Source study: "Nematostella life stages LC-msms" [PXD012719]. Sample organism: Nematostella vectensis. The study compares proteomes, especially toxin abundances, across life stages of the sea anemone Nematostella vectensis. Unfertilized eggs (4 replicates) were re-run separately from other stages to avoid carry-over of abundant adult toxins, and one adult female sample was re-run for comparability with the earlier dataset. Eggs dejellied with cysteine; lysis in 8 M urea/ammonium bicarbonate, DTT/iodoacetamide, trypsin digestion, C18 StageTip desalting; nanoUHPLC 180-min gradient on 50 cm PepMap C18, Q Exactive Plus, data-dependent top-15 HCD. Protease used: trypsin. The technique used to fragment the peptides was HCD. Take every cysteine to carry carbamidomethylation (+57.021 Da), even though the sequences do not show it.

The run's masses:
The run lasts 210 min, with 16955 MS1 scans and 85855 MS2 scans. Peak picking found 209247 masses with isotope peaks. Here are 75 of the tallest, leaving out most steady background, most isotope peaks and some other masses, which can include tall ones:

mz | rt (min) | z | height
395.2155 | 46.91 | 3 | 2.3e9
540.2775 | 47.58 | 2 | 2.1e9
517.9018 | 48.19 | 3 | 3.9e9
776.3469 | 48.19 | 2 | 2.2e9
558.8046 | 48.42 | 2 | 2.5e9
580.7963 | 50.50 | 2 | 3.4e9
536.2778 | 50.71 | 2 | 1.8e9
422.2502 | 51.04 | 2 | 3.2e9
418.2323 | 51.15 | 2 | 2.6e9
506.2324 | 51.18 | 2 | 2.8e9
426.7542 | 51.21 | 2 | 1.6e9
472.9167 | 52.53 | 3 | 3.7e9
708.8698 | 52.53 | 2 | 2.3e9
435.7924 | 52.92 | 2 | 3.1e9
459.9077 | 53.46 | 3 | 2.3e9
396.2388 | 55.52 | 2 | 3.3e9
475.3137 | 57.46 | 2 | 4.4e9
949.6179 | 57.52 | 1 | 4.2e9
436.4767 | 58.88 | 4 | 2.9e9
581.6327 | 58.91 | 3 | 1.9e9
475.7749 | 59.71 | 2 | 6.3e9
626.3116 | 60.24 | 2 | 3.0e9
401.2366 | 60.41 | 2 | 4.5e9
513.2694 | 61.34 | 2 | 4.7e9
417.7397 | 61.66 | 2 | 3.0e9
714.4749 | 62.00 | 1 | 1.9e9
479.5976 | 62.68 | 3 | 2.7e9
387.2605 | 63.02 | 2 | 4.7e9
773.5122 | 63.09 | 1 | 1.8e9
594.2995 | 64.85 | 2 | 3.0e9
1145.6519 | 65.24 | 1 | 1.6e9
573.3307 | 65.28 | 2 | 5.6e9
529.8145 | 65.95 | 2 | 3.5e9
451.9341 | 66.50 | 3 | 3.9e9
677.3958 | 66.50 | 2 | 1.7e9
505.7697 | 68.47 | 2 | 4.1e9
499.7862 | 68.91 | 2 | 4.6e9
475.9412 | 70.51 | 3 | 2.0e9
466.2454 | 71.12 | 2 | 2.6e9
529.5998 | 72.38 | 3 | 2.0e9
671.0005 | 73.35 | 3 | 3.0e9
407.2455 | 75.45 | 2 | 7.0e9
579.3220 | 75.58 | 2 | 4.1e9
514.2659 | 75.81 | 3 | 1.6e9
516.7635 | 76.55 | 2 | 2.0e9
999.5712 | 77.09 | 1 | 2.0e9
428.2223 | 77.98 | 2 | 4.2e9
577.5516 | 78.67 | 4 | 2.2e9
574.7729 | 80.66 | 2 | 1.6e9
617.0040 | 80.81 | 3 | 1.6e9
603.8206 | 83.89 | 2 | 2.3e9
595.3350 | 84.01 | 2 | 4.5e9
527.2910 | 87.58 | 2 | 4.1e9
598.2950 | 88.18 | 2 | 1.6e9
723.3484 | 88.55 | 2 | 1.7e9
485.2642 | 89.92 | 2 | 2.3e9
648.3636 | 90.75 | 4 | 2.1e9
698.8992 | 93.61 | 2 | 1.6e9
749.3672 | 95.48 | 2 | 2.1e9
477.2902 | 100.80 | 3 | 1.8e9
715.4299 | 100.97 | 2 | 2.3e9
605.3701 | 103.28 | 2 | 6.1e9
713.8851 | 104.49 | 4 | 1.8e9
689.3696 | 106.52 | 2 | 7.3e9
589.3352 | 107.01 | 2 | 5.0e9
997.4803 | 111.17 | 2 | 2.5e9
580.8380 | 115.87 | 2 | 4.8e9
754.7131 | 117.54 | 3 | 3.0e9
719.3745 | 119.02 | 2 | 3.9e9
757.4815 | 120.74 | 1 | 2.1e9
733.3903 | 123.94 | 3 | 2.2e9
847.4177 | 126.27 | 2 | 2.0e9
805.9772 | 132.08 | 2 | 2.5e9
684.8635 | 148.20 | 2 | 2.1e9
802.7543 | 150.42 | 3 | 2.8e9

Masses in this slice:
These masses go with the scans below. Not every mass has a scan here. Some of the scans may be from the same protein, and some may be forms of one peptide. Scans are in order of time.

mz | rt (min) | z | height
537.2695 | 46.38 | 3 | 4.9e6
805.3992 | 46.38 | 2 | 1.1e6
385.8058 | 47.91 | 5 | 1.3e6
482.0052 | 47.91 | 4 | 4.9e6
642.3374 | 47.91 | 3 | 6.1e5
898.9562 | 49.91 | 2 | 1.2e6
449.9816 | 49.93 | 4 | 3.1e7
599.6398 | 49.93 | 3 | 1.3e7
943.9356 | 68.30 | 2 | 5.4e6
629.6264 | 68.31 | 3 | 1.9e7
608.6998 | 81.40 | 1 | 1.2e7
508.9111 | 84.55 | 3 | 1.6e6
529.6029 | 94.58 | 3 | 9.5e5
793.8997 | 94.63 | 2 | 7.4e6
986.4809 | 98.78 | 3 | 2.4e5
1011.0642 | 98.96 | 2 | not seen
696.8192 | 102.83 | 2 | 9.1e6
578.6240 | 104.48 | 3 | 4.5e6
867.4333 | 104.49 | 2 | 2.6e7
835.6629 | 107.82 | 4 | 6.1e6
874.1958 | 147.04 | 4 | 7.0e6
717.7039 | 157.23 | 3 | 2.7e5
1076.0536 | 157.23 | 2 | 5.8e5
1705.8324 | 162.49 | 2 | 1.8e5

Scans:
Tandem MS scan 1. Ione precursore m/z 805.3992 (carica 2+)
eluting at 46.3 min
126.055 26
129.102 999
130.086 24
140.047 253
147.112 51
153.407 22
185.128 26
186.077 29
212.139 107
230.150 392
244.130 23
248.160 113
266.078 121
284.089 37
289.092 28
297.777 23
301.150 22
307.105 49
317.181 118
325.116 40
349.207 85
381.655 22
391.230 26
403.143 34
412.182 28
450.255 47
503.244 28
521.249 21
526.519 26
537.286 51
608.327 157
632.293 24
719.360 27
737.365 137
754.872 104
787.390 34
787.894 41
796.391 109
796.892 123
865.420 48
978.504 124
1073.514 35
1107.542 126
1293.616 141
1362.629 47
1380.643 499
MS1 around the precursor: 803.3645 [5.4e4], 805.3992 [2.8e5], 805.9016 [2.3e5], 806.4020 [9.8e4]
Leading candidate: TKSGEELQEASTTTK
Est. probability: 99%
Other contenders: none found
From: Bifunctional lysine-specific demethylase and histidyl-hydroxylase (NEMVEDRAFT_v1g230798, A7SRW5)
Annotation: 129.102 [y1-H2O]; 130.086 [y1-NH3]; 147.112 [y1]; 212.139 [b2-H2O]; 230.150 [b2]; 248.160 [y2]; 317.181 [b3]; 349.207 [y3]; 403.143 [int. SGEE]; 450.255 [y4]; 503.244 [b5]; 537.286 [y5]; 608.327 [y6]; 632.293 [b6]; 719.360 [y7-H2O]; 737.365 [y7]; 754.872 [y14²⁺]; 796.391 [prec-H2O²⁺]; 796.892 [prec-NH3²⁺]; 865.420 [y8]; 978.504 [y9]; 1073.514 [b10]; 1107.542 [y10]; 1293.616 [y12]; 1362.629 [b13]; 1380.643 [y13]

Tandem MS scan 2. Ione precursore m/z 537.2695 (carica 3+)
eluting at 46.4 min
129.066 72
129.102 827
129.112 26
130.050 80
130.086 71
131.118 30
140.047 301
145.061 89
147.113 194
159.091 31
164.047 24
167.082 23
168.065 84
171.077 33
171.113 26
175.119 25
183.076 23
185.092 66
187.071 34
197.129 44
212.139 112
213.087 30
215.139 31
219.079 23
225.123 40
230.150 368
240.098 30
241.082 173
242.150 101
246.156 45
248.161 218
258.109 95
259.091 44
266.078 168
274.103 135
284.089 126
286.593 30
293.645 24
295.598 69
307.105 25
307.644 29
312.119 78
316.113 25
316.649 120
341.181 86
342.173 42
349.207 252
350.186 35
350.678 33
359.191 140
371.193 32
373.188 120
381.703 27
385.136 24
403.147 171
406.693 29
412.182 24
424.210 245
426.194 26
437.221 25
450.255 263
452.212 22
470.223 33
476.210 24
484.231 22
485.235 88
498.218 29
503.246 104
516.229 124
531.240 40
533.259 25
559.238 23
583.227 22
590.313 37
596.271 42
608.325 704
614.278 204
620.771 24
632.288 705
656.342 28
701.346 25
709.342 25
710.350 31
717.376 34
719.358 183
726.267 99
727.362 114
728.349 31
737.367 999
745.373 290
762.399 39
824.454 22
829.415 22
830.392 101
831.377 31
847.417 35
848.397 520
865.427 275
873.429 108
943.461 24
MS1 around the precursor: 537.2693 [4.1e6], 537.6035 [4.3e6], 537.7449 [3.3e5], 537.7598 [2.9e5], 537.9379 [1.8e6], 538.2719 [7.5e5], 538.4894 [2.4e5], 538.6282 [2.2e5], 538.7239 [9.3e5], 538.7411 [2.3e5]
The same neutral mass as scan 1, in a different charge state and at about the same time. Shared peaks include scan 1's b6, y1, y2, y3, y4, y6, y7 and y8.
Leading candidate: TKSGEELQEASTTTK
Est. probability: 99%
Other contenders: none found
From: Bifunctional lysine-specific demethylase and histidyl-hydroxylase (NEMVEDRAFT_v1g230798, A7SRW5)
Annotation: 129.102 [y1-H2O]; 130.086 [y1-NH3]; 145.061 [int. SG]; 147.113 [y1]; 187.071 [int. GE]; 212.139 [b2-H2O]; 230.150 [b2]; 240.098 [int. QE-H2O]; 241.082 [int. EE-H2O]; 242.150 [int. LQ]; 248.161 [y2]; 258.109 [int. QE]; 259.091 [int. EE]; 274.103 [int. SGE]; 307.644 [b6-H2O²⁺]; 316.113 [int. GEE]; 316.649 [b6²⁺]; 349.207 [y3]; 371.193 [int. ELQ]; 373.188 [b7²⁺]; 403.147 [int. SGEE]; 424.210 [y8-H2O²⁺]; 437.221 [b8²⁺]; 450.255 [y4]; 485.235 [b5-H2O]; 503.246 [b5]; 590.313 [y6-H2O]; 608.325 [y6]; 614.278 [b6-H2O]; 632.288 [b6]; 717.376 [a7]; 719.358 [y7-H2O]; 727.362 [b7-H2O]; 728.349 [b7-NH3]; 737.367 [y7]; 745.373 [b7]; 847.417 [y8-H2O]; 848.397 [y8-NH3]; 865.427 [y8]; 873.429 [b8]

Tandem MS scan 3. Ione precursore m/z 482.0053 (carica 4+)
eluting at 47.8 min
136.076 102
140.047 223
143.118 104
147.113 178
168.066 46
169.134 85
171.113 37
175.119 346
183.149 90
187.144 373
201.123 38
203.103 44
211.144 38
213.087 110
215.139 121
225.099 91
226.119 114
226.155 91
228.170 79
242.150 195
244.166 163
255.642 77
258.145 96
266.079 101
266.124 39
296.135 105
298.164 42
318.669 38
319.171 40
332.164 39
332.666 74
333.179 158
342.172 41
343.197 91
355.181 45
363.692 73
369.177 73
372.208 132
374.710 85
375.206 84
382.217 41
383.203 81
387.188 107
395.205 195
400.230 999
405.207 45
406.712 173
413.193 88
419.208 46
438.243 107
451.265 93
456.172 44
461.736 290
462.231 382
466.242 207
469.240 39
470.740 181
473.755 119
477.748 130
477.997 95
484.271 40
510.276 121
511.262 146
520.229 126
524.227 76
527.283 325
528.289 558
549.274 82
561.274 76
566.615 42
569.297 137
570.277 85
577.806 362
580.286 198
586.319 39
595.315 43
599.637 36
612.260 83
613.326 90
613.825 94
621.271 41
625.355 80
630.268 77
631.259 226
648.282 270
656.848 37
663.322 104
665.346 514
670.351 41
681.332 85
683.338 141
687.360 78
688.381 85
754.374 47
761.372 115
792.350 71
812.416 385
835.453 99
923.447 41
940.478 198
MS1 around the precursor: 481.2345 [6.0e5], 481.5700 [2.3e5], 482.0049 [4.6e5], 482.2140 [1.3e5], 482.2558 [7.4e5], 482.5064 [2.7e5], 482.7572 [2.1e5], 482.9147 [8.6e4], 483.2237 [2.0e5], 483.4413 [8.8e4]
Leading candidate: KVKDDNATIQFHQPQR
Est. probability: 99%
Other contenders: none found
From: Bifunctional lysine-specific demethylase and histidyl-hydroxylase (NEMVEDRAFT_v1g230798, A7SRW5)
Annotation: 175.119 [y1]; 187.144 [int. TI-CO]; 211.144 [b2-NH3]; 215.139 [int. TI]; 226.119 [int. QP]; 228.170 [b2]; 242.150 [int. IQ]; 266.124 [int. HQ]; 333.179 [y5²⁺]; 342.172 [b6-NH3²⁺]; 343.197 [int. VKD]; 382.217 [y3-H2O]; 383.203 [y3-NH3]; 400.230 [y3]; 406.712 [y6²⁺]; 413.193 [int. QFH]; 462.231 [y7-NH3²⁺]; 470.740 [y7²⁺]; 477.748 [prec-NH3⁴⁺]; 477.997 [prec-NH3⁴⁺ isotope]; 510.276 [y4-H2O]; 511.262 [y4-NH3]; 527.283 [y8²⁺]; 528.289 [y4]; 566.615 [y14³⁺]; 569.297 [b5-NH3]; 577.806 [y9²⁺]; 586.319 [b5]; 599.637 [y15³⁺]; 613.326 [y10²⁺]; 613.825 [y10²⁺ isotope]; 665.346 [y5]; 670.351 [y11²⁺]; 683.338 [b6-NH3]; 754.374 [b7-NH3]; 812.416 [y6]; 923.447 [y7-NH3]; 940.478 [y7]

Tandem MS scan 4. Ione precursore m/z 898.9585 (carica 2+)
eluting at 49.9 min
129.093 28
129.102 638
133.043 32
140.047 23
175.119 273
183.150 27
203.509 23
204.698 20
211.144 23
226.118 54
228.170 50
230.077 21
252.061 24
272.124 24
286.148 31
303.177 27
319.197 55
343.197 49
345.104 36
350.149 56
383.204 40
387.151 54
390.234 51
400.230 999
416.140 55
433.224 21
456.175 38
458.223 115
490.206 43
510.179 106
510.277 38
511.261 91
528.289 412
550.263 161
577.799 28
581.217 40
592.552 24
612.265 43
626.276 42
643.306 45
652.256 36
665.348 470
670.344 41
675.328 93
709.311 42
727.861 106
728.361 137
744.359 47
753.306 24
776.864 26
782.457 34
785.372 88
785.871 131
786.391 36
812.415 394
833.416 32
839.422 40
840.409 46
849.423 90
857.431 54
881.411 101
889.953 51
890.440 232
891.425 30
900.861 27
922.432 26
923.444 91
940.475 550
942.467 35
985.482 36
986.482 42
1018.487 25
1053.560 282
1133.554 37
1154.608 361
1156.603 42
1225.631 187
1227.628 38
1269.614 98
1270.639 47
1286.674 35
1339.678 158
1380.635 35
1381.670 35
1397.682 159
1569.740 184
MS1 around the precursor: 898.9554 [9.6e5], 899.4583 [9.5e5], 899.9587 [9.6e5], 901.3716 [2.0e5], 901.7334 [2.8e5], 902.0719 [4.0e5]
Compared with scan 3, this peptide measures about 128.09 Da lighter. Recurring here: that scan's y1, y3, y4, y5, y6, y7 and y11²⁺. Shifted by that mass: that scan's b5 to 458.223 (b4 here).
Leading candidate: VKDDNATIQFHQPQR
Est. probability: 99%
Other contenders: none found
From: Bifunctional lysine-specific demethylase and histidyl-hydroxylase (NEMVEDRAFT_v1g230798, A7SRW5)
Annotation: 175.119 [y1]; 211.144 [b2-NH3]; 226.118 [int. QP]; 228.170 [b2]; 230.077 [int. DN]; 286.148 [y2-NH3]; 303.177 [y2]; 343.197 [b3]; 345.104 [int. DDN]; 383.204 [y3-NH3]; 400.230 [y3]; 416.140 [int. DDNA]; 458.223 [b4]; 510.277 [y4-H2O]; 511.261 [y4-NH3]; 528.289 [y4]; 626.276 [b6-NH3]; 643.306 [b6]; 665.348 [y5]; 670.344 [y11²⁺]; 727.861 [y12²⁺]; 728.361 [y12²⁺ isotope]; 744.359 [b7]; 776.864 [y13-NH3²⁺]; 785.372 [y13²⁺]; 785.871 [y13²⁺ isotope]; 812.415 [y6]; 839.422 [b8-H2O]; 840.409 [b8-NH3]; 849.423 [y14²⁺]; 857.431 [b8]; 889.953 [prec-H2O²⁺]; 890.440 [prec-NH3²⁺]; 923.444 [y7-NH3]; 940.475 [y7]; 1053.560 [y8]; 1154.608 [y9]; 1225.631 [y10]; 1269.614 [b11]; 1339.678 [y11]; 1397.682 [b12]; 1569.740 [y13]

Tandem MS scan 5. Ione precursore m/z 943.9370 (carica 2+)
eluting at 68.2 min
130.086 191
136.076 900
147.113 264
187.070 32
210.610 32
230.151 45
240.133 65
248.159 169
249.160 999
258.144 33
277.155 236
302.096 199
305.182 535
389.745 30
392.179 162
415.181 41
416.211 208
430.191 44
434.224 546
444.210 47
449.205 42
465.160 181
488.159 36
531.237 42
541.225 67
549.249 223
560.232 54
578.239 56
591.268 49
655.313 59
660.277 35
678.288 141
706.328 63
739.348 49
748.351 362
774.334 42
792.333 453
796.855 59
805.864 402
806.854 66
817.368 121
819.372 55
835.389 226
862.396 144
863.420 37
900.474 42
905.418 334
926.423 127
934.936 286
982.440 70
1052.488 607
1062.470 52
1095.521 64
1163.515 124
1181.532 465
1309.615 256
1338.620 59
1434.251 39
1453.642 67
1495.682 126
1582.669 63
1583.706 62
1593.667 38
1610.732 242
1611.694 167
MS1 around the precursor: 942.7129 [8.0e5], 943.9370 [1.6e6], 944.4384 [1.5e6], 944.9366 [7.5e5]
Leading candidate: YIDGEKEFLNEDEGTK
Est. probability: 99%
Other contenders: none found
From: Bifunctional lysine-specific demethylase and histidyl-hydroxylase (NEMVEDRAFT_v1g230798, A7SRW5)
Annotation: 130.086 [y1-NH3]; 136.076 [imm(Y)]; 147.113 [y1]; 187.070 [int. GE]; 230.151 [y2-H2O]; 240.133 [int. EK-H2O]; 248.159 [y2]; 249.160 [a2]; 258.144 [int. EK]; 277.155 [b2]; 302.096 [int. DGE]; 305.182 [y3]; 392.179 [b3]; 415.181 [int. IDGE]; 416.211 [y4-H2O]; 430.191 [int. DGEK]; 434.224 [y4]; 444.210 [y8-H2O²⁺]; 449.205 [b4]; 488.159 [int. NEDE]; 531.237 [y5-H2O]; 549.249 [y5]; 560.232 [b5-H2O]; 578.239 [b5]; 591.268 [y10²⁺]; 655.313 [y11²⁺]; 660.277 [y6-H2O]; 678.288 [y6]; 706.328 [b6]; 739.348 [y13-H2O²⁺]; 748.351 [y13²⁺]; 774.334 [y7-H2O]; 792.333 [y7]; 796.855 [y14-H2O²⁺]; 805.864 [y14²⁺]; 817.368 [b7-H2O]; 835.389 [b7]; 862.396 [y15²⁺]; 905.418 [y8]; 934.936 [prec-H2O²⁺]; 982.440 [b8]; 1052.488 [y9]; 1095.521 [b9]; 1163.515 [y10-H2O]; 1181.532 [y10]; 1309.615 [y11]; 1338.620 [b11]; 1453.642 [b12]; 1495.682 [y13]; 1582.669 [b13]; 1593.667 [y14-NH3]; 1610.732 [y14]

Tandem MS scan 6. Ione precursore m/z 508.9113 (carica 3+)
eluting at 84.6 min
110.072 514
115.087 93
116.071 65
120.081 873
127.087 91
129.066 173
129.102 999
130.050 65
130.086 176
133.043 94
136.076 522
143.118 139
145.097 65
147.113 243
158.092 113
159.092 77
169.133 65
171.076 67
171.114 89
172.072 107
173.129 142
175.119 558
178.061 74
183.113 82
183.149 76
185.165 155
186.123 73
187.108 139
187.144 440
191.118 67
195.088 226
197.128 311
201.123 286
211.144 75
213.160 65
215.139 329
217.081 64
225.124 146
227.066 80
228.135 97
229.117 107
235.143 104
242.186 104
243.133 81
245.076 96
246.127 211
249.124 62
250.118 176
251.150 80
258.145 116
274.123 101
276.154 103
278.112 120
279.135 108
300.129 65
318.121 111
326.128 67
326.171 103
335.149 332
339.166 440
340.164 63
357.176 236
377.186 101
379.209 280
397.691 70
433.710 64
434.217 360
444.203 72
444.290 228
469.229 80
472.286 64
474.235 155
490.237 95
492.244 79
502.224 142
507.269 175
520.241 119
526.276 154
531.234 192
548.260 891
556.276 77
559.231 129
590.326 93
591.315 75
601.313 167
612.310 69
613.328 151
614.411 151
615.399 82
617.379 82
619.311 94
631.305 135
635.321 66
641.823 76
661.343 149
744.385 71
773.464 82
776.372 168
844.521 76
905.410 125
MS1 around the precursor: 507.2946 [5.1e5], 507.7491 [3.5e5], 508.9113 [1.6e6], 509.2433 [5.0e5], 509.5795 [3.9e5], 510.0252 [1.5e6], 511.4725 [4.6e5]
Leading candidate: EINYVEDINVCR at M+1
Est. probability: 99%
Other contenders: none found
From: Bifunctional lysine-specific demethylase and histidyl-hydroxylase (NEMVEDRAFT_v1g230798, A7SRW5)
Annotation: 133.043 [imm(C(cam))]; 136.076 [imm(Y)]; 158.092 [y1-NH3]; 175.119 [y1]; 215.139 [a2]; 225.124 [b2-H2O]; 243.133 [b2]; 318.121 [y2-NH3]; 335.149 [y2]; 339.166 [b3-H2O]; 357.176 [b3]; 434.217 [y3]; 444.203 [y7-H2O²⁺]; 492.244 [a4]; 502.224 [b4-H2O]; 520.241 [b4]; 531.234 [y4-NH3]; 548.260 [y4]; 591.315 [a5]; 619.311 [b5]; 661.343 [y5]; 776.372 [y6]; 905.410 [y7]

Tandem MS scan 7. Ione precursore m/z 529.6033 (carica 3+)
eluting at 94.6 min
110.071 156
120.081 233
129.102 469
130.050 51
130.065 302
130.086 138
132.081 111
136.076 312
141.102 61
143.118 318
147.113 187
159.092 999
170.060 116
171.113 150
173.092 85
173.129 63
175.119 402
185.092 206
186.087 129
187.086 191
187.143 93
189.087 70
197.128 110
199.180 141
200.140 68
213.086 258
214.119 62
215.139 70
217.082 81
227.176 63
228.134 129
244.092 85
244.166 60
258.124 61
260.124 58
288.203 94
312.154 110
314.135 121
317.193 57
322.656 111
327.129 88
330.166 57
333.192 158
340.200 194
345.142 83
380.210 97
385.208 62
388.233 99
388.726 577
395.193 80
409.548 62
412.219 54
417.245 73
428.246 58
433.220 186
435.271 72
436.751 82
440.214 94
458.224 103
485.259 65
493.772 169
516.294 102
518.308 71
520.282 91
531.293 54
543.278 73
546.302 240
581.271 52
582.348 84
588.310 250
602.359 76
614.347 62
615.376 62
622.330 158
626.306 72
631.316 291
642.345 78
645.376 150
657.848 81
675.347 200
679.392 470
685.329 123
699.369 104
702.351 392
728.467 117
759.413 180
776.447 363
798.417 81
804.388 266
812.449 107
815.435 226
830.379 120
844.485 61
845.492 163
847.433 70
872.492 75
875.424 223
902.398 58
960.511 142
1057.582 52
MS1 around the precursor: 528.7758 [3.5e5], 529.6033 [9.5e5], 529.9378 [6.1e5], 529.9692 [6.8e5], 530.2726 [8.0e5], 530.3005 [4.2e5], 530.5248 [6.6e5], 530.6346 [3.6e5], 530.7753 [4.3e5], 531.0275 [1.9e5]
Leading candidate: QDTLWQLNGNLER
Est. probability: 98%
Other contenders: none found
From: Bifunctional lysine-specific demethylase and histidyl-hydroxylase (NEMVEDRAFT_v1g230798, A7SRW5)
Annotation: 159.092 [imm(W)]; 175.119 [y1]; 244.092 [b2]; 312.154 [int. DTL-H2O]; 327.129 [b3-H2O]; 330.166 [int. DTL]; 345.142 [b3]; 417.245 [y3]; 440.214 [b4-H2O]; 458.224 [b4]; 531.293 [y4]; 588.310 [y5]; 685.329 [y6-NH3]; 702.351 [y6]; 798.417 [y7-NH3]; 815.435 [y7]

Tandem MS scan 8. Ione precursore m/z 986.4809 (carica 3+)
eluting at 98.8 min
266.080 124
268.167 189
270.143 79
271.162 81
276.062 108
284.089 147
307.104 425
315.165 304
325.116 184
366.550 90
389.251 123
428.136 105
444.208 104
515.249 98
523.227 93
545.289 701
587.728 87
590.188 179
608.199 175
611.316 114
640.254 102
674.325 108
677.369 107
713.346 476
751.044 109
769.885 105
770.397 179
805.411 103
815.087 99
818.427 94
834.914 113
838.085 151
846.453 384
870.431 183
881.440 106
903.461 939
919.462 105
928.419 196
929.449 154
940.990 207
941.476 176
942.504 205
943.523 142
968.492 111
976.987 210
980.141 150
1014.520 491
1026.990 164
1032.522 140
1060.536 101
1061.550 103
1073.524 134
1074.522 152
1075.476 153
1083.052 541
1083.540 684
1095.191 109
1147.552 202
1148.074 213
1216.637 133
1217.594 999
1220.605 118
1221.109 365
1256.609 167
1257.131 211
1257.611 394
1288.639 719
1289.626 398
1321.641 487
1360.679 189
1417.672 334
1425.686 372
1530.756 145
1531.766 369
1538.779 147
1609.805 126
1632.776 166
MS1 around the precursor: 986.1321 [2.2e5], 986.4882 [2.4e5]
Leading candidate: SNLEAFEHFGTLAIHAGQEPEKWTSR at M+2
Est. probability: 99%
Other contenders: none found
From: cystathionine gamma-lyase (NEMVEDRAFT_v1g184363, A7S143)
Annotation: 315.165 [b3]; 444.208 [b4]; 515.249 [b5]; 677.369 [y5]; 713.346 [y12²⁺]; 769.885 [y13²⁺]; 805.411 [y14²⁺]; 903.461 [y7]; 928.419 [b8]; 940.990 [y17²⁺]; 980.141 [prec-NH3³⁺]; 1014.520 [y18²⁺]; 1026.990 [b19²⁺]; 1032.522 [y8]; 1074.522 [y19-NH3²⁺]; 1075.476 [b9]; 1083.052 [y19²⁺]; 1147.552 [y20²⁺]; 1217.594 [y10]; 1221.109 [y21²⁺]; 1256.609 [y22²⁺]; 1288.639 [y11]; 1417.672 [b13]; 1425.686 [y12]; 1530.756 [b14]; 1531.766 [b14 isotope]; 1538.779 [y13]; 1609.805 [y14]

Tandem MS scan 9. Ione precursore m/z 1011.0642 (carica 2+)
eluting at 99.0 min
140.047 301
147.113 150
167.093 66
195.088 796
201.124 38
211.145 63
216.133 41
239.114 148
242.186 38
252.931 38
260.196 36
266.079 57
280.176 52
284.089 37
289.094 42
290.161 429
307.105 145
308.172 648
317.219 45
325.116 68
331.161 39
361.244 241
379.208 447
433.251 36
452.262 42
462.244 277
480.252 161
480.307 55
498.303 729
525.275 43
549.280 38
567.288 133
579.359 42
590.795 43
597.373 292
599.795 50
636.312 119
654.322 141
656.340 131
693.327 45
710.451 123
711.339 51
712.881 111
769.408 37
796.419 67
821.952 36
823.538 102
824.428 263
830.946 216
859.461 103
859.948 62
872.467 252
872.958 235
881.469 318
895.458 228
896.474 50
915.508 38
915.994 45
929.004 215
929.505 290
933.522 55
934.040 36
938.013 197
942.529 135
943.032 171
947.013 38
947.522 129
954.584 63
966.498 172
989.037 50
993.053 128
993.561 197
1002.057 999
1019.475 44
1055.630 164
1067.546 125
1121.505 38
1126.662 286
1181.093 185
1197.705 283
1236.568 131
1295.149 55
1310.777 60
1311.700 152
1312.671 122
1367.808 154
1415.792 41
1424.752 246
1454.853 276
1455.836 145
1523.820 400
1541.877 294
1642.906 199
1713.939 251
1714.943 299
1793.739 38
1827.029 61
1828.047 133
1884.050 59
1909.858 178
Leading candidate: HGIATSSGLAATMLLVHTLK
Est. probability: 99%
Other contenders: none found
From: cystathionine gamma-lyase (NEMVEDRAFT_v1g184363, A7S143)
Annotation: 147.113 [y1]; 167.093 [a2]; 195.088 [b2]; 239.114 [int. HT]; 242.186 [y2-H2O]; 260.196 [y2]; 280.176 [a3]; 290.161 [b3-H2O]; 308.172 [b3]; 361.244 [y3]; 379.208 [b4]; 452.262 [a5]; 462.244 [b5-H2O]; 480.252 [b5]; 498.303 [y4]; 525.275 [b12-H2O²⁺]; 549.280 [b6-H2O]; 567.288 [b6]; 579.359 [y5-H2O]; 590.795 [b13-H2O²⁺]; 597.373 [y5]; 599.795 [b13²⁺]; 636.312 [b7-H2O]; 654.322 [b7]; 656.340 [b14²⁺]; 693.327 [b8-H2O]; 710.451 [y6]; 711.339 [b8]; 712.881 [b15²⁺]; 821.952 [y16²⁺]; 823.538 [y7]; 824.428 [b9]; 830.946 [b17²⁺]; 872.467 [b18-H2O²⁺]; 881.469 [b18²⁺]; 895.458 [b10]; 929.004 [b19-H2O²⁺]; 929.505 [b19-H2O²⁺ isotope]; 933.522 [y19-H2O²⁺]; 938.013 [b19²⁺]; 942.529 [y19²⁺]; 943.032 [y19²⁺ isotope]; 954.584 [y8]; 966.498 [b11]; 1002.057 [prec-H2O²⁺]; 1055.630 [y9]; 1067.546 [b12]; 1126.662 [y10]; 1197.705 [y11]; 1310.777 [y12]; 1367.808 [y13]; 1424.752 [b15]; 1454.853 [y14]; 1523.820 [b16]; 1541.877 [y15]; 1642.906 [y16]; 1713.939 [y17]; 1714.943 [y17 isotope]; 1827.029 [y18]; 1884.050 [y19]

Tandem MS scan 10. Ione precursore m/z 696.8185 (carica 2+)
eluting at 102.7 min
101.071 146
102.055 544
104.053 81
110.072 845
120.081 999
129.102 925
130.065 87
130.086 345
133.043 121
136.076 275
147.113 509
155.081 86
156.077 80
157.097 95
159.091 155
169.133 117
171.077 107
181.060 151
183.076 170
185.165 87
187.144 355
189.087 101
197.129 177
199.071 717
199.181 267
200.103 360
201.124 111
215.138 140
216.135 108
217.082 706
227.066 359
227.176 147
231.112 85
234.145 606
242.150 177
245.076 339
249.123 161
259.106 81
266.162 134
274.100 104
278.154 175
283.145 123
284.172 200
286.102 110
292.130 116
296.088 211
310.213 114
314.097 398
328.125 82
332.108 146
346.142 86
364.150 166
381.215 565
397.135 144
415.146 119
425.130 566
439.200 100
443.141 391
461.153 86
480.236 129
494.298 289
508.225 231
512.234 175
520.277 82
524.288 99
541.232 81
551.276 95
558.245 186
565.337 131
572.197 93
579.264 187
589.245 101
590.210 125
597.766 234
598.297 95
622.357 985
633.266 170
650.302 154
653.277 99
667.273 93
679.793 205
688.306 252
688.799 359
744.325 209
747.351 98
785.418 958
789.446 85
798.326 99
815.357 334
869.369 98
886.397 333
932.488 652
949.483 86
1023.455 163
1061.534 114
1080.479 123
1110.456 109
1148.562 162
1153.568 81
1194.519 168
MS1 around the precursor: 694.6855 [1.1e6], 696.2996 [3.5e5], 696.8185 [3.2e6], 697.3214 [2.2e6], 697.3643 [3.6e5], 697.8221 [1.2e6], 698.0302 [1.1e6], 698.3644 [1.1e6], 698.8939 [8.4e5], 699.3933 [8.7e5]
Leading candidate: EDSEFYGALFSK
Est. probability: 99%
Other contenders: none found
From: Bifunctional lysine-specific demethylase and histidyl-hydroxylase (NEMVEDRAFT_v1g230798, A7SRW5)
Annotation: 102.055 [a1]; 120.081 [imm(F)]; 129.102 [y1-H2O]; 130.086 [y1-NH3]; 136.076 [imm(Y)]; 147.113 [y1]; 216.135 [y2-H2O]; 217.082 [a2]; 227.066 [b2-H2O]; 234.145 [y2]; 242.150 [int. GAL]; 245.076 [b2]; 292.130 [int. YGA]; 314.097 [b3-H2O]; 332.108 [b3]; 346.142 [int. SEF-H2O]; 364.150 [int. SEF]; 381.215 [y3]; 439.200 [int. FYGA]; 443.141 [b4-H2O]; 461.153 [b4]; 494.298 [y4]; 565.337 [y5]; 590.210 [b5-H2O]; 622.357 [y6]; 688.306 [prec-NH3²⁺]; 785.418 [y7]; 932.488 [y8]; 1061.534 [y9]; 1148.562 [y10]

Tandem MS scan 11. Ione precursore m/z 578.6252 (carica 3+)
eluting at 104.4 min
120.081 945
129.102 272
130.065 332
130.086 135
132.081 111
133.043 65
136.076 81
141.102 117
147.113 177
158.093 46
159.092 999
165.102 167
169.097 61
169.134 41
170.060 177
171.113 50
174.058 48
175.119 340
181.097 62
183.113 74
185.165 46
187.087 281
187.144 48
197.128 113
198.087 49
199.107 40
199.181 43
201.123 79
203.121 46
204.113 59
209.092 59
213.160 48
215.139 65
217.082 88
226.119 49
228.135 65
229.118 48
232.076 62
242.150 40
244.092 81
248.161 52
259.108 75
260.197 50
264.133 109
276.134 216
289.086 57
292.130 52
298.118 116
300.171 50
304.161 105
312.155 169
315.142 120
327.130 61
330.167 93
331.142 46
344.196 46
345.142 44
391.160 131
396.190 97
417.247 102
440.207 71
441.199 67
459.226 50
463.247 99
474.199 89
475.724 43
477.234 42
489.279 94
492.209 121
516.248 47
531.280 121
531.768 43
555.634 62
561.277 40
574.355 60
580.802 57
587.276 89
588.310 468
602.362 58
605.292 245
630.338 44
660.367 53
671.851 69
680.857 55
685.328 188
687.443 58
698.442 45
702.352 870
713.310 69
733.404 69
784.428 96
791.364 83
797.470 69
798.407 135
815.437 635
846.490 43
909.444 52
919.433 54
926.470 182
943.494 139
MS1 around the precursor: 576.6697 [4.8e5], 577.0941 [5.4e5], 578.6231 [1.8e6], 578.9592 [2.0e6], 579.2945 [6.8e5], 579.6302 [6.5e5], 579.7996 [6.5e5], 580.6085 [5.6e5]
Compared with scan 7, this peptide measures about 147.07 Da heavier. Shared peaks include scan 7's y1, y3, y5, y6 and y7. Shifted by that mass: scan 7's b2 to 391.160 (b3 here), b3 to 492.209 (b4 here), b4 to 605.292 (b5 here).
Leading candidate: FQDTLWQLNGNLER
Est. probability: 99%
Other contenders: none found
From: Bifunctional lysine-specific demethylase and histidyl-hydroxylase (NEMVEDRAFT_v1g230798, A7SRW5)
Annotation: 120.081 [imm(F)]; 158.093 [y1-NH3]; 159.092 [imm(W)]; 175.119 [y1]; 187.144 [int. TL-CO]; 197.128 [int. TL-H2O]; 215.139 [int. TL]; 217.082 [int. DT]; 228.135 [int. LN]; 242.150 [int. QL]; 244.092 [int. QD]; 259.108 [b2-NH3]; 276.134 [b2]; 300.171 [int. LW]; 304.161 [y2]; 312.155 [int. DTL-H2O]; 327.130 [int. QDT-H2O]; 330.167 [int. DTL]; 345.142 [int. QDT]; 391.160 [b3]; 417.247 [y3]; 463.247 [y8-H2O²⁺]; 474.199 [b4-H2O]; 492.209 [b4]; 516.248 [int. DTLW]; 588.310 [y5]; 605.292 [b5]; 685.328 [y6-NH3]; 702.352 [y6]; 798.407 [y7-NH3]; 815.437 [y7]; 919.433 [b7]; 926.470 [y8-NH3]; 943.494 [y8]

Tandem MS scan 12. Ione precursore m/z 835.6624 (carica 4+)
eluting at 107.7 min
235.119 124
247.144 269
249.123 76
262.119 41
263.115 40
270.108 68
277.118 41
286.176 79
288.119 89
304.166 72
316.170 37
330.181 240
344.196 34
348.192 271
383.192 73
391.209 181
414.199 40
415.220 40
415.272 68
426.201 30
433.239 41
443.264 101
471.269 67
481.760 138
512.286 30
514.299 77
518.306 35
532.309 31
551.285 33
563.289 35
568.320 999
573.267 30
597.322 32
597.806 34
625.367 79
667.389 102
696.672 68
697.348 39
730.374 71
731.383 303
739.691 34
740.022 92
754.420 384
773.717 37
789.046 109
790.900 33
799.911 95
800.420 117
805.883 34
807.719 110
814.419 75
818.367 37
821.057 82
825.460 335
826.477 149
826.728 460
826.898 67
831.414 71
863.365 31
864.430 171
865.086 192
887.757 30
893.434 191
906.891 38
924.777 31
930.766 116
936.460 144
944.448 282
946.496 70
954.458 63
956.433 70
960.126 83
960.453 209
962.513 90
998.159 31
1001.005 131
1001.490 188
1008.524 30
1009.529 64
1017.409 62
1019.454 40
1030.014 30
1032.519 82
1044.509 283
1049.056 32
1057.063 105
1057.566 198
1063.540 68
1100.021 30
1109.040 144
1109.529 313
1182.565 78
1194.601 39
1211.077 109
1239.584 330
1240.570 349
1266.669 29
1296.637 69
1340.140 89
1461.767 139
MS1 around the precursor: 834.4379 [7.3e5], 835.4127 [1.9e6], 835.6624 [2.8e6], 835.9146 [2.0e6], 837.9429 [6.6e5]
Leading candidate: VFTLAESLGGFESLCEHPAVMTHASVPPAQR at M+1
Est. probability: 99%
Other contenders: none found
From: cystathionine gamma-lyase (NEMVEDRAFT_v1g184363, A7S143)
Annotation: 235.119 [int. HP]; 247.144 [b2]; 249.123 [int. FT]; 262.119 [int. GGF]; 270.108 [int. AES-H2O]; 277.118 [int. FE]; 286.176 [int. TLA]; 288.119 [int. AES]; 330.181 [b3-H2O]; 348.192 [b3]; 415.220 [int. TLAE]; 443.264 [b4-H2O]; 471.269 [y4]; 481.760 [y9²⁺]; 514.299 [b5-H2O]; 532.309 [b5]; 551.285 [y5-NH3]; 568.320 [y5]; 597.806 [y11²⁺]; 667.389 [y6]; 696.672 [y19³⁺]; 730.374 [b7-H2O]; 731.383 [y14²⁺]; 739.691 [y20³⁺]; 740.022 [y20³⁺ isotope]; 754.420 [y7]; 790.900 [y15-H2O²⁺]; 799.911 [y15²⁺]; 800.420 [y15²⁺ isotope]; 807.719 [y22³⁺]; 825.460 [y8]; 826.728 [y23³⁺]; 864.430 [y16²⁺]; 893.434 [y25³⁺]; 936.460 [y26³⁺]; 944.448 [y17²⁺]; 960.126 [y27³⁺]; 960.453 [y27³⁺ isotope]; 962.513 [y9]; 1001.005 [y18²⁺]; 1044.509 [y19²⁺]; 1100.021 [y20-H2O²⁺]; 1109.040 [y20²⁺]; 1182.565 [y21²⁺]; 1194.601 [y11]; 1211.077 [y22²⁺]; 1239.584 [y23²⁺]; 1461.767 [y14]

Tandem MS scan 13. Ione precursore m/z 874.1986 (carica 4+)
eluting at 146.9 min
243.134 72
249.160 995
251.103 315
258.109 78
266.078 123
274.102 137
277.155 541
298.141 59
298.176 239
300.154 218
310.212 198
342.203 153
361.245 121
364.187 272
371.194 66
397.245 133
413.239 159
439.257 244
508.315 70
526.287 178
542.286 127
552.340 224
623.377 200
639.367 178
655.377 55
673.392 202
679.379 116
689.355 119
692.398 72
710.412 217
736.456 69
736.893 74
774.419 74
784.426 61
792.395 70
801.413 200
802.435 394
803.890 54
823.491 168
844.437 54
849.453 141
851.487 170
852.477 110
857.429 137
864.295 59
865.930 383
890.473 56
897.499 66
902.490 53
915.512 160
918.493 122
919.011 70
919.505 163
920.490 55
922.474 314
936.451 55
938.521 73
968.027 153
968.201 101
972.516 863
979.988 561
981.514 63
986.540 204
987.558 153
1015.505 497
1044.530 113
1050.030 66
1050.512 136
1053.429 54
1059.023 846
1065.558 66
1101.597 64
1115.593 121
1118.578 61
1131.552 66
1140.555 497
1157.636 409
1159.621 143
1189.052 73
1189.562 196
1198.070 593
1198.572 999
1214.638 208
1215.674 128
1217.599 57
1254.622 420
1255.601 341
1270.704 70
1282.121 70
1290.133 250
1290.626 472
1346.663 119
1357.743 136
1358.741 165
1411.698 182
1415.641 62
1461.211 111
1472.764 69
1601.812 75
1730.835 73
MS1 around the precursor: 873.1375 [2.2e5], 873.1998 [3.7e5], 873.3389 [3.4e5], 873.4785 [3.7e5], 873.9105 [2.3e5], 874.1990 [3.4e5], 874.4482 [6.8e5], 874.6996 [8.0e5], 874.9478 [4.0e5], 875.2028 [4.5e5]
Leading candidate: LYSPLVELALDYSADLEEDSIGKPTHEFTLK
Est. probability: 99%
Other contenders: none found
From: Bifunctional lysine-specific demethylase and histidyl-hydroxylase (NEMVEDRAFT_v1g230798, A7SRW5)
Annotation: 243.134 [int. EL]; 249.160 [a2]; 251.103 [int. YS]; 274.102 [int. SAD]; 277.155 [b2]; 298.176 [int. SPL]; 300.154 [int. ALD]; 310.212 [int. PLV]; 342.203 [int. LVE]; 361.245 [y3]; 364.187 [b3]; 397.245 [int. SPLV]; 413.239 [int. VELA]; 439.257 [int. PLVE]; 508.315 [y4]; 542.286 [y9-NH3²⁺]; 552.340 [int. PLVEL]; 623.377 [int. PLVELA]; 655.377 [b6-H2O]; 673.392 [b6]; 679.379 [y12²⁺]; 736.893 [y13²⁺]; 774.419 [y6]; 784.426 [b7-H2O]; 792.395 [y14-H2O²⁺]; 801.413 [y14²⁺]; 802.435 [b7]; 857.429 [y15-NH3²⁺]; 865.930 [y15²⁺]; 897.499 [b8-H2O]; 915.512 [b8]; 922.474 [y16²⁺]; 972.516 [y8]; 979.988 [y17²⁺]; 986.540 [b9]; 1015.505 [y18²⁺]; 1050.030 [y19-H2O²⁺]; 1050.512 [y19-NH3²⁺]; 1059.023 [y19²⁺]; 1131.552 [y20-H2O²⁺]; 1140.555 [y20²⁺]; 1157.636 [y10]; 1189.052 [y21-H2O²⁺]; 1189.562 [y21-NH3²⁺]; 1198.070 [y21²⁺]; 1198.572 [y21²⁺ isotope]; 1254.622 [y22²⁺]; 1270.704 [y11]; 1290.133 [y23²⁺]; 1290.626 [y23²⁺ isotope]; 1346.663 [y24²⁺]; 1357.743 [y12]; 1358.741 [y12 isotope]; 1472.764 [y13]; 1601.812 [y14]; 1730.835 [y15]

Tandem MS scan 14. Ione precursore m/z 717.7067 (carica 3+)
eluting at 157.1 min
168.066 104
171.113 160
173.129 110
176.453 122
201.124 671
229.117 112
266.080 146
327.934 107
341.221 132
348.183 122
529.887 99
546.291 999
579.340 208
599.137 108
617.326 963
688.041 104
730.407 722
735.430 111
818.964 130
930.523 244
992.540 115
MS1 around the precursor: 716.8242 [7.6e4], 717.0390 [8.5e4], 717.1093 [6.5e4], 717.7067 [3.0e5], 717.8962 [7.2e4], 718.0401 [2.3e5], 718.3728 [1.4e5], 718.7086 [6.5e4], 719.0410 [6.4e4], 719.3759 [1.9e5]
Leading candidate: LDFSSPENLFASLIAPTSNK
Est. probability: 90%
Other contenders: none found
From: Bifunctional lysine-specific demethylase and histidyl-hydroxylase (NEMVEDRAFT_v1g230798, A7SRW5)
Annotation: 201.124 [a2]; 229.117 [b2]; 348.183 [y3]; 546.291 [y5]; 617.326 [y6]; 730.407 [y7]; 930.523 [y9]

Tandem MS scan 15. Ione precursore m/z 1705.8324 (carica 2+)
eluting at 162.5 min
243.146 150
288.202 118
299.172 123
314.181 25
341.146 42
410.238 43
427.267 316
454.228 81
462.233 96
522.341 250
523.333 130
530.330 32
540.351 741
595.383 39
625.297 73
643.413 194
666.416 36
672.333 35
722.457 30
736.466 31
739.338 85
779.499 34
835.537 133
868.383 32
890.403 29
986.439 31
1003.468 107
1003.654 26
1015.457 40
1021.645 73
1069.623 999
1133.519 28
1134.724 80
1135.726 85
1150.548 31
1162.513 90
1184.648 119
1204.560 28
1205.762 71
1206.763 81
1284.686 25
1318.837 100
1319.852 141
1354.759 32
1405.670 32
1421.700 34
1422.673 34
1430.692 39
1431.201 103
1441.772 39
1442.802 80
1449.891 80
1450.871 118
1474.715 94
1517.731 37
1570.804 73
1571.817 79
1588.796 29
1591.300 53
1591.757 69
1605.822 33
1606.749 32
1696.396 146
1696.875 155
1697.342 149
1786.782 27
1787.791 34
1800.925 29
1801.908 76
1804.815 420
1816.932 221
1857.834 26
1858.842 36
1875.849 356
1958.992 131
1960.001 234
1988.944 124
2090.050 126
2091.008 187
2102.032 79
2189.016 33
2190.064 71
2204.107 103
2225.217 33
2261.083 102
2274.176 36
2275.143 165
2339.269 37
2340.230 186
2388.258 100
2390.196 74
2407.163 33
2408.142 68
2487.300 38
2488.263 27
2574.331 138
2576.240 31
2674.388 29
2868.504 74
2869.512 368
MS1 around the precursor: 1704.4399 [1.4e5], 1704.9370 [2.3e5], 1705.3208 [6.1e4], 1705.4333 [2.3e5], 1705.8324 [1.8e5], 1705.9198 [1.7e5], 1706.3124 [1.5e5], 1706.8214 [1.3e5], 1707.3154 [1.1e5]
Leading candidate: LDFSSPENLFASLIAPTSNKDFFENYWEK at M+1
Est. probability: 90%
Other contenders: none found
From: Bifunctional lysine-specific demethylase and histidyl-hydroxylase (NEMVEDRAFT_v1g230798, A7SRW5)
Annotation: 341.146 [int. PEN]; 454.228 [int. PENL]; 462.233 [y3]; 625.297 [y4]; 672.333 [int. PENLFA]; 739.338 [y5]; 868.383 [y6]; 890.403 [b8]; 986.439 [b9-NH3]; 1003.468 [b9]; 1015.457 [y7]; 1133.519 [b10-NH3]; 1150.548 [b10]; 1162.513 [y8]; 1204.560 [b11-NH3]; 1405.670 [y10]; 1421.700 [b13]; 1430.692 [y24²⁺]; 1431.201 [y24²⁺ isotope]; 1474.715 [b26²⁺]; 1517.731 [y26²⁺]; 1588.796 [b15-NH3]; 1605.822 [b15]; 1786.782 [y14-H2O]; 1787.791 [y14-NH3]; 1804.815 [y14]; 1857.834 [y15-H2O]; 1858.842 [y15-NH3]; 1875.849 [y15]; 1988.944 [y16]; 2102.032 [y17]; 2189.016 [y18]; 2407.163 [y20]

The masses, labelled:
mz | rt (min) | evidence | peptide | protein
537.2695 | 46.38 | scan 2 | TKSGEELQEASTTTK | Bifunctional lysine-specific demethylase and histidyl-hydroxylase (A7SRW5)
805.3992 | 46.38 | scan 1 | TKSGEELQEASTTTK | Bifunctional lysine-specific demethylase and histidyl-hydroxylase (A7SRW5)
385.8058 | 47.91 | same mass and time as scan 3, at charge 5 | KVKDDNATIQFHQPQR | Bifunctional lysine-specific demethylase and histidyl-hydroxylase (A7SRW5)
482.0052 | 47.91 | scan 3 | KVKDDNATIQFHQPQR | Bifunctional lysine-specific demethylase and histidyl-hydroxylase (A7SRW5)
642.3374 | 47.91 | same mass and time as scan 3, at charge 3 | KVKDDNATIQFHQPQR | Bifunctional lysine-specific demethylase and histidyl-hydroxylase (A7SRW5)
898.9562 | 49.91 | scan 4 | VKDDNATIQFHQPQR | Bifunctional lysine-specific demethylase and histidyl-hydroxylase (A7SRW5)
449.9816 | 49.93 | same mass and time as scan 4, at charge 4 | VKDDNATIQFHQPQR | Bifunctional lysine-specific demethylase and histidyl-hydroxylase (A7SRW5)
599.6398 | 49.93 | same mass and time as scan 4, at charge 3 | VKDDNATIQFHQPQR | Bifunctional lysine-specific demethylase and histidyl-hydroxylase (A7SRW5)
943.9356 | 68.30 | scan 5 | YIDGEKEFLNEDEGTK | Bifunctional lysine-specific demethylase and histidyl-hydroxylase (A7SRW5)
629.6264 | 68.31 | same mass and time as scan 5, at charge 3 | YIDGEKEFLNEDEGTK | Bifunctional lysine-specific demethylase and histidyl-hydroxylase (A7SRW5)
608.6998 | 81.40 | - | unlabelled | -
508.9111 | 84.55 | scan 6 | EINYVEDINVCR at M+1 | Bifunctional lysine-specific demethylase and histidyl-hydroxylase (A7SRW5)
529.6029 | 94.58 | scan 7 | QDTLWQLNGNLER | Bifunctional lysine-specific demethylase and histidyl-hydroxylase (A7SRW5)
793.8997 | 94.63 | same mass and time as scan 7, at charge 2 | QDTLWQLNGNLER | Bifunctional lysine-specific demethylase and histidyl-hydroxylase (A7SRW5)
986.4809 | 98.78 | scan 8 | SNLEAFEHFGTLAIHAGQEPEKWTSR at M+2 | cystathionine gamma-lyase (A7S143)
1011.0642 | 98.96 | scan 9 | HGIATSSGLAATMLLVHTLK | cystathionine gamma-lyase (A7S143)
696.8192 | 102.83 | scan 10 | EDSEFYGALFSK | Bifunctional lysine-specific demethylase and histidyl-hydroxylase (A7SRW5)
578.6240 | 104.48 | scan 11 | FQDTLWQLNGNLER | Bifunctional lysine-specific demethylase and histidyl-hydroxylase (A7SRW5)
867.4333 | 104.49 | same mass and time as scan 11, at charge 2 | FQDTLWQLNGNLER | Bifunctional lysine-specific demethylase and histidyl-hydroxylase (A7SRW5)
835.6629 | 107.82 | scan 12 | VFTLAESLGGFESLCEHPAVMTHASVPPAQR at M+1 | cystathionine gamma-lyase (A7S143)
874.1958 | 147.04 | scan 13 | LYSPLVELALDYSADLEEDSIGKPTHEFTLK | Bifunctional lysine-specific demethylase and histidyl-hydroxylase (A7SRW5)
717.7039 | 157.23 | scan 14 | LDFSSPENLFASLIAPTSNK | Bifunctional lysine-specific demethylase and histidyl-hydroxylase (A7SRW5)
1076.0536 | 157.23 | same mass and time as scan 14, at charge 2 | LDFSSPENLFASLIAPTSNK | Bifunctional lysine-specific demethylase and histidyl-hydroxylase (A7SRW5)
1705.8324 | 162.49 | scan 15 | LDFSSPENLFASLIAPTSNKDFFENYWEK at M+1 | Bifunctional lysine-specific demethylase and histidyl-hydroxylase (A7SRW5)

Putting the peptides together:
- Scans 1, 2, 3, 4, 5, 6, 7, 10, 11, 13, 14 and 15: 11 peptides of Bifunctional lysine-specific demethylase and histidyl-hydroxylase (NEMVEDRAFT_v1g230798, A7SRW5). These scans cover residues 24-67, 75-86, 97-124, 133-162 and 204-234 of its 269 residues.
- Scans 8, 9 and 12: 3 peptides of cystathionine gamma-lyase (NEMVEDRAFT_v1g184363, A7S143). These scans cover residues 7-32, 80-99 and 332-362 of its 400 residues.